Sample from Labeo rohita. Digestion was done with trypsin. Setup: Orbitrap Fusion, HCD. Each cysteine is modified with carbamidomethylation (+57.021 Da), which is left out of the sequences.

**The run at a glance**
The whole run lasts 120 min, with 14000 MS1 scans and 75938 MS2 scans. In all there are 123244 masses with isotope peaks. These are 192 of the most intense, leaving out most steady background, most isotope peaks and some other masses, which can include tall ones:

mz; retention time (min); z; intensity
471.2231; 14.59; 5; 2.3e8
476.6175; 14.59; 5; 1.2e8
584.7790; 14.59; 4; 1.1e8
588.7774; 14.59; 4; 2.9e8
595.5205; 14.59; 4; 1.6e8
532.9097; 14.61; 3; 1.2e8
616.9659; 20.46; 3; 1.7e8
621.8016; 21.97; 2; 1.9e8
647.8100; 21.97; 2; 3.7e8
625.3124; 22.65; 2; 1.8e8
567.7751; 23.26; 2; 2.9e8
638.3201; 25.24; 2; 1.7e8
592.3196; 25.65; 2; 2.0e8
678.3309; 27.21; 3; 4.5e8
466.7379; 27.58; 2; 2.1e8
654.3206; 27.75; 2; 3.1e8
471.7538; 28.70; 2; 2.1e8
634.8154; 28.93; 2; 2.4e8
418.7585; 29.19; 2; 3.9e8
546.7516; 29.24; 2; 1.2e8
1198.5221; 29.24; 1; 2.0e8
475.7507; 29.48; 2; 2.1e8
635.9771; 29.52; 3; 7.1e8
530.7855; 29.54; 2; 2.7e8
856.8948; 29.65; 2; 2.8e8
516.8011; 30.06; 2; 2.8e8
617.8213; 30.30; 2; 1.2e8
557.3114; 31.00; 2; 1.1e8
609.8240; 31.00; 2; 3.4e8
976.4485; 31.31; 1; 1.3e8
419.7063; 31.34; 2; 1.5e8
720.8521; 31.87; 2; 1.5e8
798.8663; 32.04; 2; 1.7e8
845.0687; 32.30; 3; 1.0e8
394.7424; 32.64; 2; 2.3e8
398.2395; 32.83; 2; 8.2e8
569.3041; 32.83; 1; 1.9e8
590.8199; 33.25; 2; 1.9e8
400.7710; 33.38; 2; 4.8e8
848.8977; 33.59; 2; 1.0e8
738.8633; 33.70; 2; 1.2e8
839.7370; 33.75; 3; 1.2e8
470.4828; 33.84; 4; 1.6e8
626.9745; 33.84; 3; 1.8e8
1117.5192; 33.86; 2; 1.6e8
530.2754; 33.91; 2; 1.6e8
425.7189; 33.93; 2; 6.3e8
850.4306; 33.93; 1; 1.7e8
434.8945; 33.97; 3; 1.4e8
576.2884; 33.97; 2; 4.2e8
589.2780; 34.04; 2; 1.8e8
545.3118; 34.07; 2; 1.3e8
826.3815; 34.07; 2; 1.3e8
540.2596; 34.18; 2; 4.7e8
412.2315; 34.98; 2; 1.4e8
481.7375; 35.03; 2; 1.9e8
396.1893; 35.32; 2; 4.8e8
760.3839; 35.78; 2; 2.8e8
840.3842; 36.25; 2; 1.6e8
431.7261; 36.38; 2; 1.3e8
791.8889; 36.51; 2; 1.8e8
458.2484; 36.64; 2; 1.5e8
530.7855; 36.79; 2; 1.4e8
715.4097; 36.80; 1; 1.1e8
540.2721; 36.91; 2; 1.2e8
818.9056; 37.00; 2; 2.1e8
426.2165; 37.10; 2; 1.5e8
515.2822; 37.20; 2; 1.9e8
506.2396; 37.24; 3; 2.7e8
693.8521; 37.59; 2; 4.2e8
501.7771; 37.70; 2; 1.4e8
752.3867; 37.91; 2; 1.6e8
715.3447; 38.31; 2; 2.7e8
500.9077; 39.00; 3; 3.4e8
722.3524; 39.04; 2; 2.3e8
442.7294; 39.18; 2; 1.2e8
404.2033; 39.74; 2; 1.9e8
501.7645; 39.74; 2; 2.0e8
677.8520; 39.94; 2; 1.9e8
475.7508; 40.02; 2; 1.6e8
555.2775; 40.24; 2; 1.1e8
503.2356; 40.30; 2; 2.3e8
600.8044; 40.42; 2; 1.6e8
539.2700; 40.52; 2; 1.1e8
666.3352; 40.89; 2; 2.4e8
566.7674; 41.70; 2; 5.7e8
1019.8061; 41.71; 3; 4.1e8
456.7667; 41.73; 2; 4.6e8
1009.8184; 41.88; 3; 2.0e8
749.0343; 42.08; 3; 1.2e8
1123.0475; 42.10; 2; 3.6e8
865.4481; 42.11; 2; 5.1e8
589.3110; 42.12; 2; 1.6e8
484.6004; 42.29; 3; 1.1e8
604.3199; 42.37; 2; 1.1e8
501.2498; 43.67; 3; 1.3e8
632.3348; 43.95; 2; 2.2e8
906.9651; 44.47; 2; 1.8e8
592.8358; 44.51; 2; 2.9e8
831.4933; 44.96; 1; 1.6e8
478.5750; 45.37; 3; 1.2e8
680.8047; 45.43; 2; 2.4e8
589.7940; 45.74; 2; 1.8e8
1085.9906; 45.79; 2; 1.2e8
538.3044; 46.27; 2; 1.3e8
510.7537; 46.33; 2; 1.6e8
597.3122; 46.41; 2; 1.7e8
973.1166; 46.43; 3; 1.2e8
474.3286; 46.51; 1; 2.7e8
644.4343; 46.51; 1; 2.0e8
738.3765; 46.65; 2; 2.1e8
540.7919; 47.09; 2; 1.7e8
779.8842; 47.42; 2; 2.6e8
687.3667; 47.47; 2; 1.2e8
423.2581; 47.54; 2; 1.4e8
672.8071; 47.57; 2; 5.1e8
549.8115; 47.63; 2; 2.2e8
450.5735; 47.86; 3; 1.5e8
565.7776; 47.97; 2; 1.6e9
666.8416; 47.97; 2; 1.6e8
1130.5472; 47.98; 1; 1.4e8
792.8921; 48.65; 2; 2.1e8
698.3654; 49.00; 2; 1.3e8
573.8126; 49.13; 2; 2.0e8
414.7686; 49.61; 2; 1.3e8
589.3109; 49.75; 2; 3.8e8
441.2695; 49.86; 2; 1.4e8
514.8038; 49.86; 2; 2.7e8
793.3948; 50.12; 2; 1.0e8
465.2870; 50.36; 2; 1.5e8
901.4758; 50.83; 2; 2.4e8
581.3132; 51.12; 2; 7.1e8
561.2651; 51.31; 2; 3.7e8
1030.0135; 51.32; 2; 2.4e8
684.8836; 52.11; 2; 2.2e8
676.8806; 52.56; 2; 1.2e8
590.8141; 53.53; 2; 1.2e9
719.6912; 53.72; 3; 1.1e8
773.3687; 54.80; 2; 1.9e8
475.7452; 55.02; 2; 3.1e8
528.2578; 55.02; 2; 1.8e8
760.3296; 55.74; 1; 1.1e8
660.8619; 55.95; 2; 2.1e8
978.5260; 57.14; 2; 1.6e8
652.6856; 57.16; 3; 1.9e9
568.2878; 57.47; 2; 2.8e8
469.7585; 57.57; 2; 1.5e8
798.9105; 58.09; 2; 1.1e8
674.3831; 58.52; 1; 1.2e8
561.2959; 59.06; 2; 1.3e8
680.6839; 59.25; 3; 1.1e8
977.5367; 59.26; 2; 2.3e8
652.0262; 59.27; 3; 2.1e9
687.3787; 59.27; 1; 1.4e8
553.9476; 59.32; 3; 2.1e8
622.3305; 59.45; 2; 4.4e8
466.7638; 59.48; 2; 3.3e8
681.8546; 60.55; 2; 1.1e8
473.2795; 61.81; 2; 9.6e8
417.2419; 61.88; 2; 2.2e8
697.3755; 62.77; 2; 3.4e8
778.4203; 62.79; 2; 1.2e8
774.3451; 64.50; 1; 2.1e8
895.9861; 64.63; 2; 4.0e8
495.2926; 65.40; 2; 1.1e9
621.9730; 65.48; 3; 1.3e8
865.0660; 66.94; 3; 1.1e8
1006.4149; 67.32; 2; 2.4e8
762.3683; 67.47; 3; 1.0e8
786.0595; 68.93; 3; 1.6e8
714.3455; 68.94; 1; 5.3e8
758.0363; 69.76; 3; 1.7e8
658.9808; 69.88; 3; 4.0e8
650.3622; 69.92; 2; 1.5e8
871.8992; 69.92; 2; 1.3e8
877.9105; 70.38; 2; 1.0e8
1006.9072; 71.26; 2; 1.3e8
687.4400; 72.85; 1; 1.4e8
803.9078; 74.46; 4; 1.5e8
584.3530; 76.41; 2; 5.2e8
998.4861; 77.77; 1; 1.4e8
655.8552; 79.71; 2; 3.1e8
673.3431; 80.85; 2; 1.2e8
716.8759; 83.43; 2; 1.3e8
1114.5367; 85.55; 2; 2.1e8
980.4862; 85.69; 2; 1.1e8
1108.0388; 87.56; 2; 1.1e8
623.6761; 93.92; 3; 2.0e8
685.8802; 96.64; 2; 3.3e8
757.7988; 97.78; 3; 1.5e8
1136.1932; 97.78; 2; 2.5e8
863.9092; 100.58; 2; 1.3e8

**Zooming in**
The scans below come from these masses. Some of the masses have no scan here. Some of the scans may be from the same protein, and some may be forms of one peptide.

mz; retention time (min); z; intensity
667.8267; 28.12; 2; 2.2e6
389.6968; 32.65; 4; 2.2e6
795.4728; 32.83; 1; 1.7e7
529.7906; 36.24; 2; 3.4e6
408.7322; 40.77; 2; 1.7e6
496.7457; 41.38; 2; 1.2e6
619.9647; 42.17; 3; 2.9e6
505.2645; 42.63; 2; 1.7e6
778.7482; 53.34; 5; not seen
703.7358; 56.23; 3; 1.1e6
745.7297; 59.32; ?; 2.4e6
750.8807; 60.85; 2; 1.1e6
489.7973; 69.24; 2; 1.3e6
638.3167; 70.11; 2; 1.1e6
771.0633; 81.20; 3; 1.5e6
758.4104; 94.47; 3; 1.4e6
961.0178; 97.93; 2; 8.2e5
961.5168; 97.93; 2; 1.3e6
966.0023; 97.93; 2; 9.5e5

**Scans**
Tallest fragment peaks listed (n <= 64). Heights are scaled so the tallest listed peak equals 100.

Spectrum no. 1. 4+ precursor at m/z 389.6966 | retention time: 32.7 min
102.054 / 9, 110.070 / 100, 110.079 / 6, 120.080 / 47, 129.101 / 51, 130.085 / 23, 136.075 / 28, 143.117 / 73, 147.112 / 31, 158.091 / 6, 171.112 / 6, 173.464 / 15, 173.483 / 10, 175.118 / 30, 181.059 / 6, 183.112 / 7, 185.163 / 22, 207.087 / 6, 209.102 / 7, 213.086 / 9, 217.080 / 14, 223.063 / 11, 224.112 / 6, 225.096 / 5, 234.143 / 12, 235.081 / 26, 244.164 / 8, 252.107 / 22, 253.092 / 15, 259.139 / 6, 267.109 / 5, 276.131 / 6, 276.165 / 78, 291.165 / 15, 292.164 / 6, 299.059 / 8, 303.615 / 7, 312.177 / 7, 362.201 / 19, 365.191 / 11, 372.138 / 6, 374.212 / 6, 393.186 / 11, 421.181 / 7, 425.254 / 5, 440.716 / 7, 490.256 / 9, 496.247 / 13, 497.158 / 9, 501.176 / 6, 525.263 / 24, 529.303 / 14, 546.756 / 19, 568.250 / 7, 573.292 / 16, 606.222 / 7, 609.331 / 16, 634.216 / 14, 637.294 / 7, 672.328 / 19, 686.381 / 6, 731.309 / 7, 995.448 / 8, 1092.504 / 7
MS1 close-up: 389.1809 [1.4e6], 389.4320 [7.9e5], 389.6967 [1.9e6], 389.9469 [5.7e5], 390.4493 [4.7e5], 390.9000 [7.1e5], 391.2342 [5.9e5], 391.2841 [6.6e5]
Likeliest peptide: VINHPDAHFYAGSK (99%)
From: Dehydrogenase/reductase SDR family member 11 (H4Q32_013056, A0ABQ8LZY2)
Peaks accounted for: {"imm. H": 110.070, "imm. F": 120.080, "y1-H2O": 129.101, "y1-NH3": 130.085, "imm. Y": 136.075, "y1": 147.112, "a2": 185.163, "y2": 234.143, "y3": 291.165, "y4": 362.201, "internal-INH": 365.191, "internal-HPDA": 421.181, "y8^2": 440.716, "y5": 525.263, "y10^2": 546.756, "internal-PDAHF": 568.250, "y6": 672.328, "internal-PDAHFY": 731.309, "y9": 995.448, "y10": 1092.504}

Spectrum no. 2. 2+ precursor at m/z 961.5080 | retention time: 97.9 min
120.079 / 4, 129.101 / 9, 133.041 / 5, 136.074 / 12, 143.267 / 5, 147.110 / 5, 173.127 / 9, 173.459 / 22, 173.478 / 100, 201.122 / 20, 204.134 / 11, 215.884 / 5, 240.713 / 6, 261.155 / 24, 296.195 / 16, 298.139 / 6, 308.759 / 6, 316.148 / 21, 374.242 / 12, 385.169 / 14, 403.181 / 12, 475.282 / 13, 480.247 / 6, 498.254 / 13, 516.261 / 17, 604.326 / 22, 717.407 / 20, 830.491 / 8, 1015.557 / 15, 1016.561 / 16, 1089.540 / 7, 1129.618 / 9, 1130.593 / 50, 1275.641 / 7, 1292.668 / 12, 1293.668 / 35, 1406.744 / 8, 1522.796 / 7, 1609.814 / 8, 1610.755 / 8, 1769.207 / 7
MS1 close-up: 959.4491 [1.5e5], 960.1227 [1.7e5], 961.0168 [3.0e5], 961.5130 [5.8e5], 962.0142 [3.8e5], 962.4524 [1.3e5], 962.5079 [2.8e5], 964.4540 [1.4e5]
Likeliest peptide: LSLSDLYN[Deamidated]GQLLETLGGK (95%)
From: Periostin isoform X1 (ROHU_012140, A0A498LEZ7)
Peaks accounted for: {"y1-H2O": 129.101, "imm. Y": 136.074, "y1": 147.110, "a2": 173.127, "b2": 201.122, "y2": 204.134, "y3": 261.155, "b3-H2O": 296.195, "internal-LSD-H2O": 298.139, "internal-LSD": 316.148, "y4": 374.242, "internal-SLSD": 403.181, "y5": 475.282, "b5-H2O": 498.254, "b5": 516.261, "y6": 604.326, "y7": 717.407, "y8": 830.491, "y10": 1015.557, "y10 M+1": 1016.561, "y11": 1130.593, "y12-H2O": 1275.641, "y12": 1293.668, "y13": 1406.744}

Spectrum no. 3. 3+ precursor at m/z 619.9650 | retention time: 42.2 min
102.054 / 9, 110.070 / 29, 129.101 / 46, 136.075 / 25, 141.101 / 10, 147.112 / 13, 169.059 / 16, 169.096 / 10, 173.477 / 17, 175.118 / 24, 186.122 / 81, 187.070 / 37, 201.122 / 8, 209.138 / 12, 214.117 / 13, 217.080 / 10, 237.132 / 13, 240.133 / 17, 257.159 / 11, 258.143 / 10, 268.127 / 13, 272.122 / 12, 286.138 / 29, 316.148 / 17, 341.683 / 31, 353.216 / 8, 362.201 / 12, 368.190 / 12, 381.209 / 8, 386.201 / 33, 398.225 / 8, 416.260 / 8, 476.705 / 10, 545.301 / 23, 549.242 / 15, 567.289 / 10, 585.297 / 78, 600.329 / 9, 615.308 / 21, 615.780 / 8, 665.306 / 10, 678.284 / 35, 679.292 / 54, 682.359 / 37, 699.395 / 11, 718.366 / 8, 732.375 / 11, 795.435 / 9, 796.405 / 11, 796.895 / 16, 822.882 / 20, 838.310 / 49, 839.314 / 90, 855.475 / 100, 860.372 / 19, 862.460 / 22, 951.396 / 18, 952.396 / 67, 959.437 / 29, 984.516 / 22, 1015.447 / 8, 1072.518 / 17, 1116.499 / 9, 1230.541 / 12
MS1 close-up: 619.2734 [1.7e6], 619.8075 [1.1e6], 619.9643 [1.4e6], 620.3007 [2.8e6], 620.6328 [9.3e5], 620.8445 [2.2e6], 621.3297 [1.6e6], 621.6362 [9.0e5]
Likeliest peptide: NVTDVVNTCHDAGISQK (99%)
From: RNA-splicing ligase RtcB homolog (RTCB, A0A498N2H4)
Peaks accounted for: {"imm. H": 110.070, "y1-H2O": 129.101, "y1": 147.112, "a2": 186.122, "b2": 214.117, "y2-H2O": 257.159, "y2-NH3": 258.143, "y3": 362.201, "y11^2": 615.780, "y12^2": 665.306, "y7": 718.366, "y15^2": 822.882, "y9": 1015.447, "y10": 1116.499, "y11": 1230.541}
Probably mixed in: EGVLCEENMR [z=2] - y1 175.118, b2 187.070, b3 286.138, y4 549.242, y5 678.284, y6 838.310, y7 951.396

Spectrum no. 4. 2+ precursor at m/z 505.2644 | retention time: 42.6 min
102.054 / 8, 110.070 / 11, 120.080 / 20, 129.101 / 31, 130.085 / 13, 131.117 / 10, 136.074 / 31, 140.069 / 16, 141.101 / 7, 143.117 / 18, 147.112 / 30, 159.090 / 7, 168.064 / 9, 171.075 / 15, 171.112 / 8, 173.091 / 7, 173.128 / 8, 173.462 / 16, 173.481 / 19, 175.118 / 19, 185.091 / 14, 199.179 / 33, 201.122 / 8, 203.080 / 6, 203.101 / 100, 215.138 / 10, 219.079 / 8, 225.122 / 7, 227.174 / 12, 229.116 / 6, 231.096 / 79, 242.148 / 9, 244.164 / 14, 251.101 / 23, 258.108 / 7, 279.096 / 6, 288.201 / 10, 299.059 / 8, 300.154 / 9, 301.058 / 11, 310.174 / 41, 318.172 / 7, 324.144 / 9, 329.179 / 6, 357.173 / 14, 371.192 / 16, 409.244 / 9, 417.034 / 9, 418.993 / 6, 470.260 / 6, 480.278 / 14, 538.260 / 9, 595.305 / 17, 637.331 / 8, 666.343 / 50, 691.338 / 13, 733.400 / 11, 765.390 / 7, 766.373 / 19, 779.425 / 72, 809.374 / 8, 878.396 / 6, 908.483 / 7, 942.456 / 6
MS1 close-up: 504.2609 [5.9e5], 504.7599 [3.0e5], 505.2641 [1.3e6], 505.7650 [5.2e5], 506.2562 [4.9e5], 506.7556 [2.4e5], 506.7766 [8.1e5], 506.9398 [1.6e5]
Likeliest peptide: TEIADAVYK (99%)
From: Dehydrogenase/reductase SDR family member 11 (H4Q32_013056, A0ABQ8LZY2)
Peaks accounted for: {"imm. E": 102.054, "y1-H2O": 129.101, "y1-NH3": 130.085, "imm. Y": 136.074, "internal-AV-CO": 143.117, "y1": 147.112, "internal-AV": 171.112, "a2": 203.101, "b2": 231.096, "internal-ADA": 258.108, "internal-IAD": 300.154, "y2": 310.174, "internal-ADAV": 357.173, "internal-IADA": 371.192, "y3": 409.244, "y4": 480.278, "y5": 595.305, "y6": 666.343, "y7": 779.425}

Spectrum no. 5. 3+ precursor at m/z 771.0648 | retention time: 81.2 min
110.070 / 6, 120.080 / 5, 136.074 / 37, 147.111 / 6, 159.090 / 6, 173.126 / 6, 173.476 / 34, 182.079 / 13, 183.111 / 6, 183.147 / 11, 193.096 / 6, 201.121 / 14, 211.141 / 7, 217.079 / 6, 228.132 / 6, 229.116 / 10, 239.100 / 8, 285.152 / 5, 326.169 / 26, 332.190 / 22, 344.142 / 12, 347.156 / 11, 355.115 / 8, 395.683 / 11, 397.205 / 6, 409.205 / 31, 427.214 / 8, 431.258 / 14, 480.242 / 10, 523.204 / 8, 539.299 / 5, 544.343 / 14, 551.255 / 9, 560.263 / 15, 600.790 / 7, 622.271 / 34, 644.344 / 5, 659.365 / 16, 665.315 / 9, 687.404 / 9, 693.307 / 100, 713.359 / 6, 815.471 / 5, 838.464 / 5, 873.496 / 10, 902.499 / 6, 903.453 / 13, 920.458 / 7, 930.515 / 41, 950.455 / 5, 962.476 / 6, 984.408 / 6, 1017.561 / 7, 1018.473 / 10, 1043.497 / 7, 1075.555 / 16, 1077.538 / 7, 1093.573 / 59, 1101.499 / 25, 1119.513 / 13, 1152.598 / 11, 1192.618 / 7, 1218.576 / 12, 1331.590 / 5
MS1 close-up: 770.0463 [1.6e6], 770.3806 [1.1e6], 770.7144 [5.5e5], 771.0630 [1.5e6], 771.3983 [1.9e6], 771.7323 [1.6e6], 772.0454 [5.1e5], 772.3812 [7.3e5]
Likeliest peptide: HGCPAVAPIDTVYGTLDLVNAK (99%)
From: Periostin isoform X1 (ROHU_012140, A0A498LEZ7)
Peaks accounted for: {"imm. H": 110.070, "imm. Y": 136.074, "y1": 147.111, "internal-PI-CO": 183.147, "y2-NH3": 201.121, "internal-PI": 211.141, "internal-DT": 217.079, "internal-ID": 229.116, "internal-VNA": 285.152, "internal-PID": 326.169, "y3": 332.190, "b7^2": 347.156, "b3": 355.115, "b8^2": 395.683, "internal-APID": 397.205, "internal-PIDT": 427.214, "y4": 431.258, "b5": 523.204, "y5": 544.343, "b11-H2O^2": 551.255, "b11^2": 560.263, "b12-H2O^2": 600.790, "b6": 622.271, "y6": 659.365, "a7": 665.315, "b7": 693.307, "y8": 873.496, "y9": 930.515, "b10": 1018.473, "y10": 1093.573, "b11-H2O": 1101.499, "b11": 1119.513, "b12": 1218.576}

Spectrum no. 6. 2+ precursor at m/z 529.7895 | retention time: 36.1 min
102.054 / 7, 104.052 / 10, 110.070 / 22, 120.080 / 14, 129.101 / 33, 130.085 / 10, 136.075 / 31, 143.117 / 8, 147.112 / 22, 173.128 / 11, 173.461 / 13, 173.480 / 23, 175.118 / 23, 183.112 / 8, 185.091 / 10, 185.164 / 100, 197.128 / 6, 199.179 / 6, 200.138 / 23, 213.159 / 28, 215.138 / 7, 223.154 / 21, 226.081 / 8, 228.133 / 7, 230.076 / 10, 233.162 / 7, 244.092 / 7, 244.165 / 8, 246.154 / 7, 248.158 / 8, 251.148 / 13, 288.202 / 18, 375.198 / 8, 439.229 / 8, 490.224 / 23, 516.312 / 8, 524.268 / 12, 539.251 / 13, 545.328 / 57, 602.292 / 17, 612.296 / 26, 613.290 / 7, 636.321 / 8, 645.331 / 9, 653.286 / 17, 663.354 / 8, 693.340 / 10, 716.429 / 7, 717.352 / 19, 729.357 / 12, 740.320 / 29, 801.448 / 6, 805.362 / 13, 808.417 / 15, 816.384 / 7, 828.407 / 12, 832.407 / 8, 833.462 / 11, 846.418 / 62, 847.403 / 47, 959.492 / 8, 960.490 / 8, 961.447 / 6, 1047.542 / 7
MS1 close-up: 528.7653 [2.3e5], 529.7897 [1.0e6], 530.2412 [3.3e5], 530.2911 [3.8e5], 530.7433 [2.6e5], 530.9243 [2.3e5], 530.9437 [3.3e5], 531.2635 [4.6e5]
Likeliest peptide: VIEGDPSITK (99%)
From: Periostin isoform X1 (ROHU_012140, A0A498LEZ7)
Peaks accounted for: {"imm. E": 102.054, "y1-H2O": 129.101, "y1-NH3": 130.085, "y1": 147.112, "a2": 185.164, "b2": 213.159, "y2": 248.158, "y5": 545.328, "y8-H2O": 828.407, "y8": 846.418, "y9": 959.492, "y9 M+1": 960.490}

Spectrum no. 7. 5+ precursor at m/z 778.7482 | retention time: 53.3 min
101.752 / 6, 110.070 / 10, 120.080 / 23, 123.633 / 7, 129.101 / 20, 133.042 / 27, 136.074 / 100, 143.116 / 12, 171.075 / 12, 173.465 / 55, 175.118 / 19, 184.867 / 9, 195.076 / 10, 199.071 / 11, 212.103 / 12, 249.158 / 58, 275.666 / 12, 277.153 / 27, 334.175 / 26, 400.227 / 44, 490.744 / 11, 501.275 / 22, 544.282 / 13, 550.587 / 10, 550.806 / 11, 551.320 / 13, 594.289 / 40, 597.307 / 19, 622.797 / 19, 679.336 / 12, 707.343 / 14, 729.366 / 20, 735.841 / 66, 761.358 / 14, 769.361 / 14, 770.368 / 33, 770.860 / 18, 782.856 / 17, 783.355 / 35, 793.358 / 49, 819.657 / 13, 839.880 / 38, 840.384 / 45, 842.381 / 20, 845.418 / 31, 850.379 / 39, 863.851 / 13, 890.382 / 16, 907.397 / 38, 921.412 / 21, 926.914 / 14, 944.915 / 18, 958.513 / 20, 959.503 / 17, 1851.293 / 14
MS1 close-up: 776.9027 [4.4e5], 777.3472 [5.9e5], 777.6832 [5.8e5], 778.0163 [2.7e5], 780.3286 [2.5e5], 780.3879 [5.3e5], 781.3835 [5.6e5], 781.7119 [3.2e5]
Likeliest peptide: LYGIATAHAHCPSGQNYCSTNN[Deamidated]GGCTHLCLATPAGR picked at isotope +1 (90%)
From: Nidogen-1 (ROHU_031438, A0A498LVN4)
Peaks accounted for: {"imm. H": 110.070, "imm. C(cam)": 133.042, "imm. Y": 136.074, "y1": 175.118, "a2": 249.158, "b2": 277.153, "b3": 334.175, "y4": 400.227, "y5": 501.275, "y13^2": 707.343, "y14^2": 735.841, "b15^2": 782.856, "b15^2 M+1": 783.355, "y15^2": 793.358, "b16^2": 839.880, "b16^2 M+1": 840.384, "y8": 845.418, "y16^2": 850.379, "b17^2": 921.412, "y9": 958.513}

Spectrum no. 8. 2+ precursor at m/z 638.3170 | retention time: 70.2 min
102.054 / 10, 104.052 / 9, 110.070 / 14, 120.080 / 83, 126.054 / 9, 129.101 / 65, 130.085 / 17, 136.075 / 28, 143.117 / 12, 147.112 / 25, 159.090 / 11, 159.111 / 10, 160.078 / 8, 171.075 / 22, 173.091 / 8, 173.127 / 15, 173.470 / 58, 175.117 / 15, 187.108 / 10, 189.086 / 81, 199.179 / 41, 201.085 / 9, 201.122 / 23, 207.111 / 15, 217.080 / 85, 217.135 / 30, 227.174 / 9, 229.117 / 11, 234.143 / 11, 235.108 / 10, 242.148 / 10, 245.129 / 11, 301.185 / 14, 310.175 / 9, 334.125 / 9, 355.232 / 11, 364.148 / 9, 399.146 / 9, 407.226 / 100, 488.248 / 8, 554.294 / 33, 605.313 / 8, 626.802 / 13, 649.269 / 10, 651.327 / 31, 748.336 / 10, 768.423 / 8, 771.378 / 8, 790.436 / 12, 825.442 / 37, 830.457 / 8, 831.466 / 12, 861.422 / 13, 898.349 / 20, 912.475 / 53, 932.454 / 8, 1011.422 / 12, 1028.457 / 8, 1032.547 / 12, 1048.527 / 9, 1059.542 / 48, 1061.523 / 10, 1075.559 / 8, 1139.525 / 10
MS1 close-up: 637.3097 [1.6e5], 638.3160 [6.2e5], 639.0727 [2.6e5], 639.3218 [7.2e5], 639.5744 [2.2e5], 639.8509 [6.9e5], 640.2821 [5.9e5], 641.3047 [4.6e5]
Likeliest peptide: SEFSGTLFPYK (99%)
From: Dehydrogenase/reductase SDR family member 11 (H4Q32_013056, A0ABQ8LZY2)
Peaks accounted for: {"imm. E": 102.054, "imm. F": 120.080, "y1-H2O": 129.101, "y1-NH3": 130.085, "imm. Y": 136.075, "y1": 147.112, "a2": 189.086, "internal-FS-CO": 207.111, "b2": 217.080, "internal-FS": 235.108, "internal-FP": 245.129, "y2": 310.175, "b3": 364.148, "y3": 407.226, "y4": 554.294, "y6": 768.423, "y7": 825.442, "y8": 912.475, "y9": 1059.542}

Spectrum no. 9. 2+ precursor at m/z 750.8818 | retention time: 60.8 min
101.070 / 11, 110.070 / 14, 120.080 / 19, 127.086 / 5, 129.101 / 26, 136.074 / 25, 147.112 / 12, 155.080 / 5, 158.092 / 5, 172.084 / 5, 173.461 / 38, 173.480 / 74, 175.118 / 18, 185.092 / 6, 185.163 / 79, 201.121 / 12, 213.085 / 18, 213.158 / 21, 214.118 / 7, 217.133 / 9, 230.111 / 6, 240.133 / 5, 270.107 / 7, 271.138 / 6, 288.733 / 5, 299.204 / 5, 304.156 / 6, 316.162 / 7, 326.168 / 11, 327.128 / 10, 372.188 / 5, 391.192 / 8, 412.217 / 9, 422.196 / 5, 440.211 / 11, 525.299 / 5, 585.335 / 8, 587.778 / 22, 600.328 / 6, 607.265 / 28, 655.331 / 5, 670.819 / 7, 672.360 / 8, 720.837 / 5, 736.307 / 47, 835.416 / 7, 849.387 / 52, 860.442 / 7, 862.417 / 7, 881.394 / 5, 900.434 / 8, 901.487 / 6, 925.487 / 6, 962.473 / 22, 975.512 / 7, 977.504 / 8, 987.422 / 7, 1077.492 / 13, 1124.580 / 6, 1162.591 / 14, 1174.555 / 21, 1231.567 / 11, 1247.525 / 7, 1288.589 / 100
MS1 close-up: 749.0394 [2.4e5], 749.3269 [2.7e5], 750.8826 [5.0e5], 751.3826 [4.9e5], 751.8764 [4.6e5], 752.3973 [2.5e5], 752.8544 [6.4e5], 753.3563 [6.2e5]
Likeliest peptide: IVGGPDLLESESER (99%)
From: Periostin isoform X1 (ROHU_012140, A0A498LEZ7)
Peaks accounted for: {"internal-GP-CO": 127.086, "internal-GP": 155.080, "y1-NH3": 158.092, "y1": 175.118, "internal-PD-CO": 185.092, "a2": 185.163, "internal-PD": 213.085, "b2": 213.158, "internal-VGG": 214.118, "internal-GPD": 270.107, "y2": 304.156, "internal-PDL": 326.168, "internal-GGPD": 327.128, "y3": 391.192, "y10^2": 587.778, "y5": 607.265, "y6": 736.307, "y7": 849.387, "y8": 962.473, "y9": 1077.492, "y10": 1174.555, "y11": 1231.567, "y12": 1288.589}

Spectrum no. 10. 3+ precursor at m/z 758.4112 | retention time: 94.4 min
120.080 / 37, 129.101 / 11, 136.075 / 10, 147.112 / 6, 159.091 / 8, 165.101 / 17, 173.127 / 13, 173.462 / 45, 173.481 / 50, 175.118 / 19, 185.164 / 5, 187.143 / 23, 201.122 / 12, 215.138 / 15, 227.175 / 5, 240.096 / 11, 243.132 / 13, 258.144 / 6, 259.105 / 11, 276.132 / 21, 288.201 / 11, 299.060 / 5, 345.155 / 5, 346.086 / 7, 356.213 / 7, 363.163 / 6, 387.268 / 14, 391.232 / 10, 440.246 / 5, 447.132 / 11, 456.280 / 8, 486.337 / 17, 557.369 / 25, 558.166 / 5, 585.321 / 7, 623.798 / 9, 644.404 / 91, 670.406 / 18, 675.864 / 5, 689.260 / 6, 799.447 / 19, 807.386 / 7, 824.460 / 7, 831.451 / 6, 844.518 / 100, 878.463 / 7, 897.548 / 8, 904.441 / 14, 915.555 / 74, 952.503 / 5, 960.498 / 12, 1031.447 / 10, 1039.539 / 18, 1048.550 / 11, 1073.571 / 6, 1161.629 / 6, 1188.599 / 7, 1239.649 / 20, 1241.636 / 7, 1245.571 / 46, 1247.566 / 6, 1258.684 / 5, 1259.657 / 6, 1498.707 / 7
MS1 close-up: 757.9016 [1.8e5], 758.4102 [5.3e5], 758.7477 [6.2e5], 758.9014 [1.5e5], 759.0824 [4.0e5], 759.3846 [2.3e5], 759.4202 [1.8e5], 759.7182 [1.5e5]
Likeliest peptide: TIKDVIETDDDLASLSAVVLR (99%)
From: Periostin isoform X1 (ROHU_012140, A0A498LEZ7)
Peaks accounted for: {"internal-SL-CO": 173.127, "y1": 175.118, "a2": 187.143, "internal-SL": 201.122, "b2": 215.138, "internal-IE": 243.132, "internal-SAV": 258.144, "y2": 288.201, "internal-DDD": 346.086, "y3": 387.268, "b4-H2O": 440.246, "internal-TDDD": 447.132, "internal-IKDV": 456.280, "y4": 486.337, "y5": 557.369, "y6": 644.404, "b6": 670.406, "b7": 799.447, "y8": 844.518, "y9-H2O": 897.548, "y9": 915.555, "b11": 1245.571, "y12": 1258.684, "b14-H2O": 1498.707}

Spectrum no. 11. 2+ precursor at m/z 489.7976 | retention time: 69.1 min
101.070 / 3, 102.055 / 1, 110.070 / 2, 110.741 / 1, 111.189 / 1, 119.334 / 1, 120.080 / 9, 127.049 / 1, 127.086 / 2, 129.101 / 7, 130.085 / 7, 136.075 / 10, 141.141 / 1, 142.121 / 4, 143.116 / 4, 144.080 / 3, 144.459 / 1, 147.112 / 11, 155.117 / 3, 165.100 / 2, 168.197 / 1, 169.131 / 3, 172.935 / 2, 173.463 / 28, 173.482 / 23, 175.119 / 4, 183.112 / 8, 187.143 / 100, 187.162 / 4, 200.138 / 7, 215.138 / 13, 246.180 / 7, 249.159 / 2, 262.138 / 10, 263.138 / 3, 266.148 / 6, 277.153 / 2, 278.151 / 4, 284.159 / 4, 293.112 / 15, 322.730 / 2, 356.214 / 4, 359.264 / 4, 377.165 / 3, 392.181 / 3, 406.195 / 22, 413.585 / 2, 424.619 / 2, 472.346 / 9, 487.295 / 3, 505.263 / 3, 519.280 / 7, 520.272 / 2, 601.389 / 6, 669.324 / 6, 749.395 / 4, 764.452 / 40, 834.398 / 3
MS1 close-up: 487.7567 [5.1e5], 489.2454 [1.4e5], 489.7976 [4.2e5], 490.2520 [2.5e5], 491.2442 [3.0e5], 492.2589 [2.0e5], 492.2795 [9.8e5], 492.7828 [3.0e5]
Likeliest peptide: TIYELLVK (99%)
From: Periostin isoform X1 (ROHU_012140, A0A498LEZ7)
Peaks accounted for: {"imm. E": 102.055, "y1-H2O": 129.101, "y1-NH3": 130.085, "imm. Y": 136.075, "y1": 147.112, "a2": 187.143, "b2": 215.138, "y2": 246.180, "internal-IY-CO": 249.159, "internal-IY": 277.153, "internal-YE": 293.112, "internal-ELL": 356.214, "y3": 359.264, "internal-IYE": 406.195, "y4": 472.346, "internal-IYEL": 519.280, "y5": 601.389, "y6": 764.452}

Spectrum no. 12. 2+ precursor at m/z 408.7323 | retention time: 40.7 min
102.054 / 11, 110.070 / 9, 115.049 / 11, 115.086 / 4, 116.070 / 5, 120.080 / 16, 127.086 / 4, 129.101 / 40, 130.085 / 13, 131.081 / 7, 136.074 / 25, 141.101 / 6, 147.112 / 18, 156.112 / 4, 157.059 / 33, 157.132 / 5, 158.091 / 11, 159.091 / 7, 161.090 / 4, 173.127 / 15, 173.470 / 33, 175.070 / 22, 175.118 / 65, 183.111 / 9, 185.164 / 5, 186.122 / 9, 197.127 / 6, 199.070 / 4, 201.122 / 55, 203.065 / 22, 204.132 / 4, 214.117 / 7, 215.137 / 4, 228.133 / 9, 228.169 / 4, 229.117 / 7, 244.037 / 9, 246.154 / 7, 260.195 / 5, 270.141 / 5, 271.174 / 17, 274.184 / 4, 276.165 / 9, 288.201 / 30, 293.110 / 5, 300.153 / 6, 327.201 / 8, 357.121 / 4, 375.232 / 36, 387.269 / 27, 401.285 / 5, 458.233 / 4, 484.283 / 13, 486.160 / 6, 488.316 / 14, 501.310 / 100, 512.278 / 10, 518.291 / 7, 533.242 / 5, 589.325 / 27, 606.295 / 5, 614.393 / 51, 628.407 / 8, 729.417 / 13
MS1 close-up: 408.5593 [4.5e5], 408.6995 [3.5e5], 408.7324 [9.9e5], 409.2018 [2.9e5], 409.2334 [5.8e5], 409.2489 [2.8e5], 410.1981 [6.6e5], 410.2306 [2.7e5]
Likeliest peptide: SDINVLR (99%)
From: Periostin isoform X1 (ROHU_012140, A0A498LEZ7)
Peaks accounted for: {"y1-NH3": 158.091, "a2": 175.070, "y1": 175.118, "b2": 203.065, "y2-NH3": 271.174, "y2": 288.201, "internal-INV": 327.201, "y3": 387.269, "y4-NH3": 484.283, "y4": 501.310, "y5": 614.393, "y6": 729.417}

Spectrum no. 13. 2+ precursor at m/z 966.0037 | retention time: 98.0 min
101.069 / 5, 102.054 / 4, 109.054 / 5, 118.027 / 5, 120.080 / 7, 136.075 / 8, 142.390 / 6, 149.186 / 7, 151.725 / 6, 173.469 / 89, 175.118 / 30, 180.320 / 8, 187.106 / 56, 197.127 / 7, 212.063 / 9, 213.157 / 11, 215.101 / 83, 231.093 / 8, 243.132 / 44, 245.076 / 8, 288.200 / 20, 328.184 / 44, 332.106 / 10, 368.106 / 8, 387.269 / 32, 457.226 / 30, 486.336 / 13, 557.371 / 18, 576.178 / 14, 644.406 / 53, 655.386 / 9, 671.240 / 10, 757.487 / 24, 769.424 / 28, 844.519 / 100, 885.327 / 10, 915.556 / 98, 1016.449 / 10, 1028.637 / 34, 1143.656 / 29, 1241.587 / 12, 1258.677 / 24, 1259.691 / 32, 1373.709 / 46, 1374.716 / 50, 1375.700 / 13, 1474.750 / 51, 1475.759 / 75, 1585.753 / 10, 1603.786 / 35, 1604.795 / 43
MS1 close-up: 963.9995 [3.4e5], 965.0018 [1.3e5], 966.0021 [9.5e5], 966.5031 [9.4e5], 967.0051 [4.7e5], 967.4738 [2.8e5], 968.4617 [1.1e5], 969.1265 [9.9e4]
Against scan 10, this peptide measures about 342.22 Da lighter. Recurring here: that scan's y1, y2, y3, y4, y5, y6, y8 and y9. Moved by the same mass: that scan's b6 to 328.184 (b3 here), b7 to 457.226 (b4 here).
Likeliest peptide: DVIETDDDLASLSAVVLR (99%)
From: Periostin isoform X1 (ROHU_012140, A0A498LEZ7)
Peaks accounted for: {"imm. E": 102.054, "y1": 175.118, "a2": 187.106, "internal-VI": 213.157, "b2": 215.101, "internal-IE": 243.132, "y2": 288.200, "b3": 328.184, "internal-TDD": 332.106, "y3": 387.269, "b4": 457.226, "y4": 486.336, "y5": 557.371, "y6": 644.406, "y7": 757.487, "y8": 844.519, "y9": 915.556, "y10": 1028.637, "y11": 1143.656, "y13": 1373.709, "y13 M+1": 1374.716, "y14": 1474.750, "y14 M+1": 1475.759}

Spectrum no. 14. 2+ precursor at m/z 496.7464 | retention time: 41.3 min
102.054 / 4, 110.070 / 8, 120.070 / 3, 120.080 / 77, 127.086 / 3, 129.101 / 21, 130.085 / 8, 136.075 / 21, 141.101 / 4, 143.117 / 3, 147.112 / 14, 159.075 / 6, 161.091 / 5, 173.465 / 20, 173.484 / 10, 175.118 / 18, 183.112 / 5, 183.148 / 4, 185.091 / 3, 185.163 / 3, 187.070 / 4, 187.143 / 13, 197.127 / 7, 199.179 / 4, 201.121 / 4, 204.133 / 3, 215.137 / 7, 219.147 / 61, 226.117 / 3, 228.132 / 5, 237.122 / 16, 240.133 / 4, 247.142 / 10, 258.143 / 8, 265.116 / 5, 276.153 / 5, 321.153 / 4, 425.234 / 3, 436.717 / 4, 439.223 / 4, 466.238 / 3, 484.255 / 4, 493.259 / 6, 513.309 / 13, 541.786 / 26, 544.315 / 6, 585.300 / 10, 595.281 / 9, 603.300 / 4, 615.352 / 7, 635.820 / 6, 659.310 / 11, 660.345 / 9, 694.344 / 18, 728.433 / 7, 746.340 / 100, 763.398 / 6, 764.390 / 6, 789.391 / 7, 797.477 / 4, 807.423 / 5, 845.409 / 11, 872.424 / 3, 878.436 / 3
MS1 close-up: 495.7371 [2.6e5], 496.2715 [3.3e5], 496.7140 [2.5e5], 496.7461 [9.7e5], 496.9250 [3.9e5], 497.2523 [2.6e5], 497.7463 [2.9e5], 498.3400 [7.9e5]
Likeliest peptide: FVSGYTYR (99%)
From: Periostin isoform X1 (ROHU_012140, A0A498LEZ7)
Peaks accounted for: {"imm. F": 120.080, "imm. Y": 136.075, "y1": 175.118, "a2": 219.147, "internal-YT-CO": 237.122, "b2": 247.142, "internal-YT": 265.116, "y2-NH3": 321.153, "y3": 439.223, "y5": 659.310, "y6": 746.340, "y7": 845.409}

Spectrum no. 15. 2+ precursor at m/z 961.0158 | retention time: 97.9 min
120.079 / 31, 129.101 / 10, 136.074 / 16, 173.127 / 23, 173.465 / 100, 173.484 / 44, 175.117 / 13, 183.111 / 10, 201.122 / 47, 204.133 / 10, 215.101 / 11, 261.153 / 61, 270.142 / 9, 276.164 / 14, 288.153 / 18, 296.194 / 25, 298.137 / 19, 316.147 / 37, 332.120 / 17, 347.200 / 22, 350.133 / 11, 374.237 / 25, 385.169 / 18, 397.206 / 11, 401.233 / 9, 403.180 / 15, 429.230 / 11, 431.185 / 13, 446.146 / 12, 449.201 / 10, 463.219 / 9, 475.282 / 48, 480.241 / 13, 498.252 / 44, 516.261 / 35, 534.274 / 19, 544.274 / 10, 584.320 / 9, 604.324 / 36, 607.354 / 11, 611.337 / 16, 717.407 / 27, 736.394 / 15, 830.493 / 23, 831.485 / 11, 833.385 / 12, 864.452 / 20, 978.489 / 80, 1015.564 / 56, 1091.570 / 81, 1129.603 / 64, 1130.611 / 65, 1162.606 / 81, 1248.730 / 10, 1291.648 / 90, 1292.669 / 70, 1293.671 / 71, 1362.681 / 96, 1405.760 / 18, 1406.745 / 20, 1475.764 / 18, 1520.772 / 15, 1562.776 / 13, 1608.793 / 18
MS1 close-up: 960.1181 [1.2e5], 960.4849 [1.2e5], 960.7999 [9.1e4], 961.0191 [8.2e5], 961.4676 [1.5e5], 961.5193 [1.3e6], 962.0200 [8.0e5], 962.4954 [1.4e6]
Against scan 2, this peptide measures about 0.98 Da lighter. Shared peaks include that scan's y2, y3, y4, y5, y6, y7, y8 and y10. Moved by the same mass: scan 2's y11 to 1129.603, y12 to 1292.669, y13 to 1405.760.
Likeliest peptide: LSLSDLYNGQLLETLGGK (99%)
From: Periostin isoform X1 (ROHU_012140, A0A498LEZ7)
Peaks accounted for: {"y1-H2O": 129.101, "imm. Y": 136.074, "a2": 173.127, "b2-H2O": 183.111, "b2": 201.122, "y2": 204.133, "y3": 261.153, "internal-SLS-H2O": 270.142, "internal-SLS": 288.153, "b3-H2O": 296.194, "internal-LSD-H2O": 298.137, "internal-LSD": 316.147, "y4": 374.237, "b4": 401.233, "internal-SLSD": 403.180, "internal-LSDL": 429.230, "y5": 475.282, "b5-H2O": 498.252, "b5": 516.261, "y6": 604.324, "b6-H2O": 611.337, "y7": 717.407, "y8": 830.493, "y10": 1015.564, "y11": 1129.603, "y11 M+1": 1130.611, "y12": 1292.669, "y12 M+1": 1293.671, "y13": 1405.760, "y14": 1520.772}

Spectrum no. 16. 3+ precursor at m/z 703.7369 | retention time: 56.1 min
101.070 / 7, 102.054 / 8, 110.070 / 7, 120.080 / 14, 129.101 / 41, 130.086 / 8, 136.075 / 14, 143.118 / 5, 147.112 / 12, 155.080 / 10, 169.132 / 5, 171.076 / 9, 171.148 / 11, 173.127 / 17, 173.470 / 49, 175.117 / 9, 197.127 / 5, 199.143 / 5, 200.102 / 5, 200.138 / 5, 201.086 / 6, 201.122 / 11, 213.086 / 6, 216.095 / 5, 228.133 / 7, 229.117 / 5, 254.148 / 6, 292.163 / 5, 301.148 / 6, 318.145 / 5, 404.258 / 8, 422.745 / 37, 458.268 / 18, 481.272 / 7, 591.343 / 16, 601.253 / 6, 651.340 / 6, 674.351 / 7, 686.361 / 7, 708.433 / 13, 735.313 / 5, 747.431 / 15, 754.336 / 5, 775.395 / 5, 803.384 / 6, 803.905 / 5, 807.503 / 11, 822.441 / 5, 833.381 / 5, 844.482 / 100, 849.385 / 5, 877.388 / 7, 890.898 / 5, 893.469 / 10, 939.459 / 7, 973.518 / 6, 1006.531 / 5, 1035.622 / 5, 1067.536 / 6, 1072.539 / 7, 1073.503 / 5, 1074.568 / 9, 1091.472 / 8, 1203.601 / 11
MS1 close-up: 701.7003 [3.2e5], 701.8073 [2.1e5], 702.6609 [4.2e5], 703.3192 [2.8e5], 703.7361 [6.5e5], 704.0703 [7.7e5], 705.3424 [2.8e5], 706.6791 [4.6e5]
Likeliest peptide: VVKPGVQVVETEPGVTTLTR (99%)
From: Periostin isoform X1 (ROHU_012140, A0A498LEZ7)
Peaks accounted for: {"imm. Q": 101.070, "imm. E": 102.054, "a2": 171.148, "y1": 175.117, "b2": 199.143, "internal-PGV": 254.148, "b8^2": 404.258, "y8^2": 422.745, "internal-PGVQV": 481.272, "y5": 591.343, "b7": 708.433, "y7": 747.431, "b8": 807.503, "y8": 844.482, "y9": 973.518, "b10": 1035.622, "y10": 1074.568, "y11": 1203.601}

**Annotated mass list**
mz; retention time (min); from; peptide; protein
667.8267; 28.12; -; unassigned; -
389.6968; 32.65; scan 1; VINHPDAHFYAGSK; Dehydrogenase/reductase SDR family member 11 (A0ABQ8LZY2)
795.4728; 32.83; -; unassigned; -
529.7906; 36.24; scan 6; VIEGDPSITK; Periostin isoform X1 (A0A498LEZ7)
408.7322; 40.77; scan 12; SDINVLR; Periostin isoform X1 (A0A498LEZ7)
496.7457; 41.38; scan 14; FVSGYTYR; Periostin isoform X1 (A0A498LEZ7)
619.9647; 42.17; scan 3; NVTDVVNTCHDAGISQK; RTCB
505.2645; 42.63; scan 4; TEIADAVYK; Dehydrogenase/reductase SDR family member 11 (A0ABQ8LZY2)
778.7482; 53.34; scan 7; LYGIATAHAHCPSGQNYCSTNN[Deamidated]GGCTHLCLATPAGR picked at isotope +1; Nidogen-1 (A0A498LVN4)
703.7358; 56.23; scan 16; VVKPGVQVVETEPGVTTLTR; Periostin isoform X1 (A0A498LEZ7)
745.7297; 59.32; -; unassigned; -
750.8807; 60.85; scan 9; IVGGPDLLESESER; Periostin isoform X1 (A0A498LEZ7)
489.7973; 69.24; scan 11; TIYELLVK; Periostin isoform X1 (A0A498LEZ7)
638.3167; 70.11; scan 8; SEFSGTLFPYK; Dehydrogenase/reductase SDR family member 11 (A0ABQ8LZY2)
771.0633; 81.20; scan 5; HGCPAVAPIDTVYGTLDLVNAK; Periostin isoform X1 (A0A498LEZ7)
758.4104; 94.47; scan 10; TIKDVIETDDDLASLSAVVLR; Periostin isoform X1 (A0A498LEZ7)
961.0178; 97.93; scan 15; LSLSDLYNGQLLETLGGK; Periostin isoform X1 (A0A498LEZ7)
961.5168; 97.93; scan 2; LSLSDLYN[Deamidated]GQLLETLGGK; Periostin isoform X1 (A0A498LEZ7)
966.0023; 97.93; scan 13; DVIETDDDLASLSAVVLR; Periostin isoform X1 (A0A498LEZ7)

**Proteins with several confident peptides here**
- Scans 1, 4 and 8: 3 peptides of Dehydrogenase/reductase SDR family member 11 (H4Q32_013056, A0ABQ8LZY2). These scans cover residues 53-63, 538-551 and 595-603 of its 641 residues.
- Scans 2, 5, 6, 9, 10, 11, 12, 13, 14, 15 and 16: 10 peptides of Periostin isoform X1 (ROHU_012140, A0A498LEZ7). These scans cover residues 85-106, 231-251, 433-450, 493-500, 549-555, 650-657, 698-707, 829-848 and 881-894 of its 923 residues.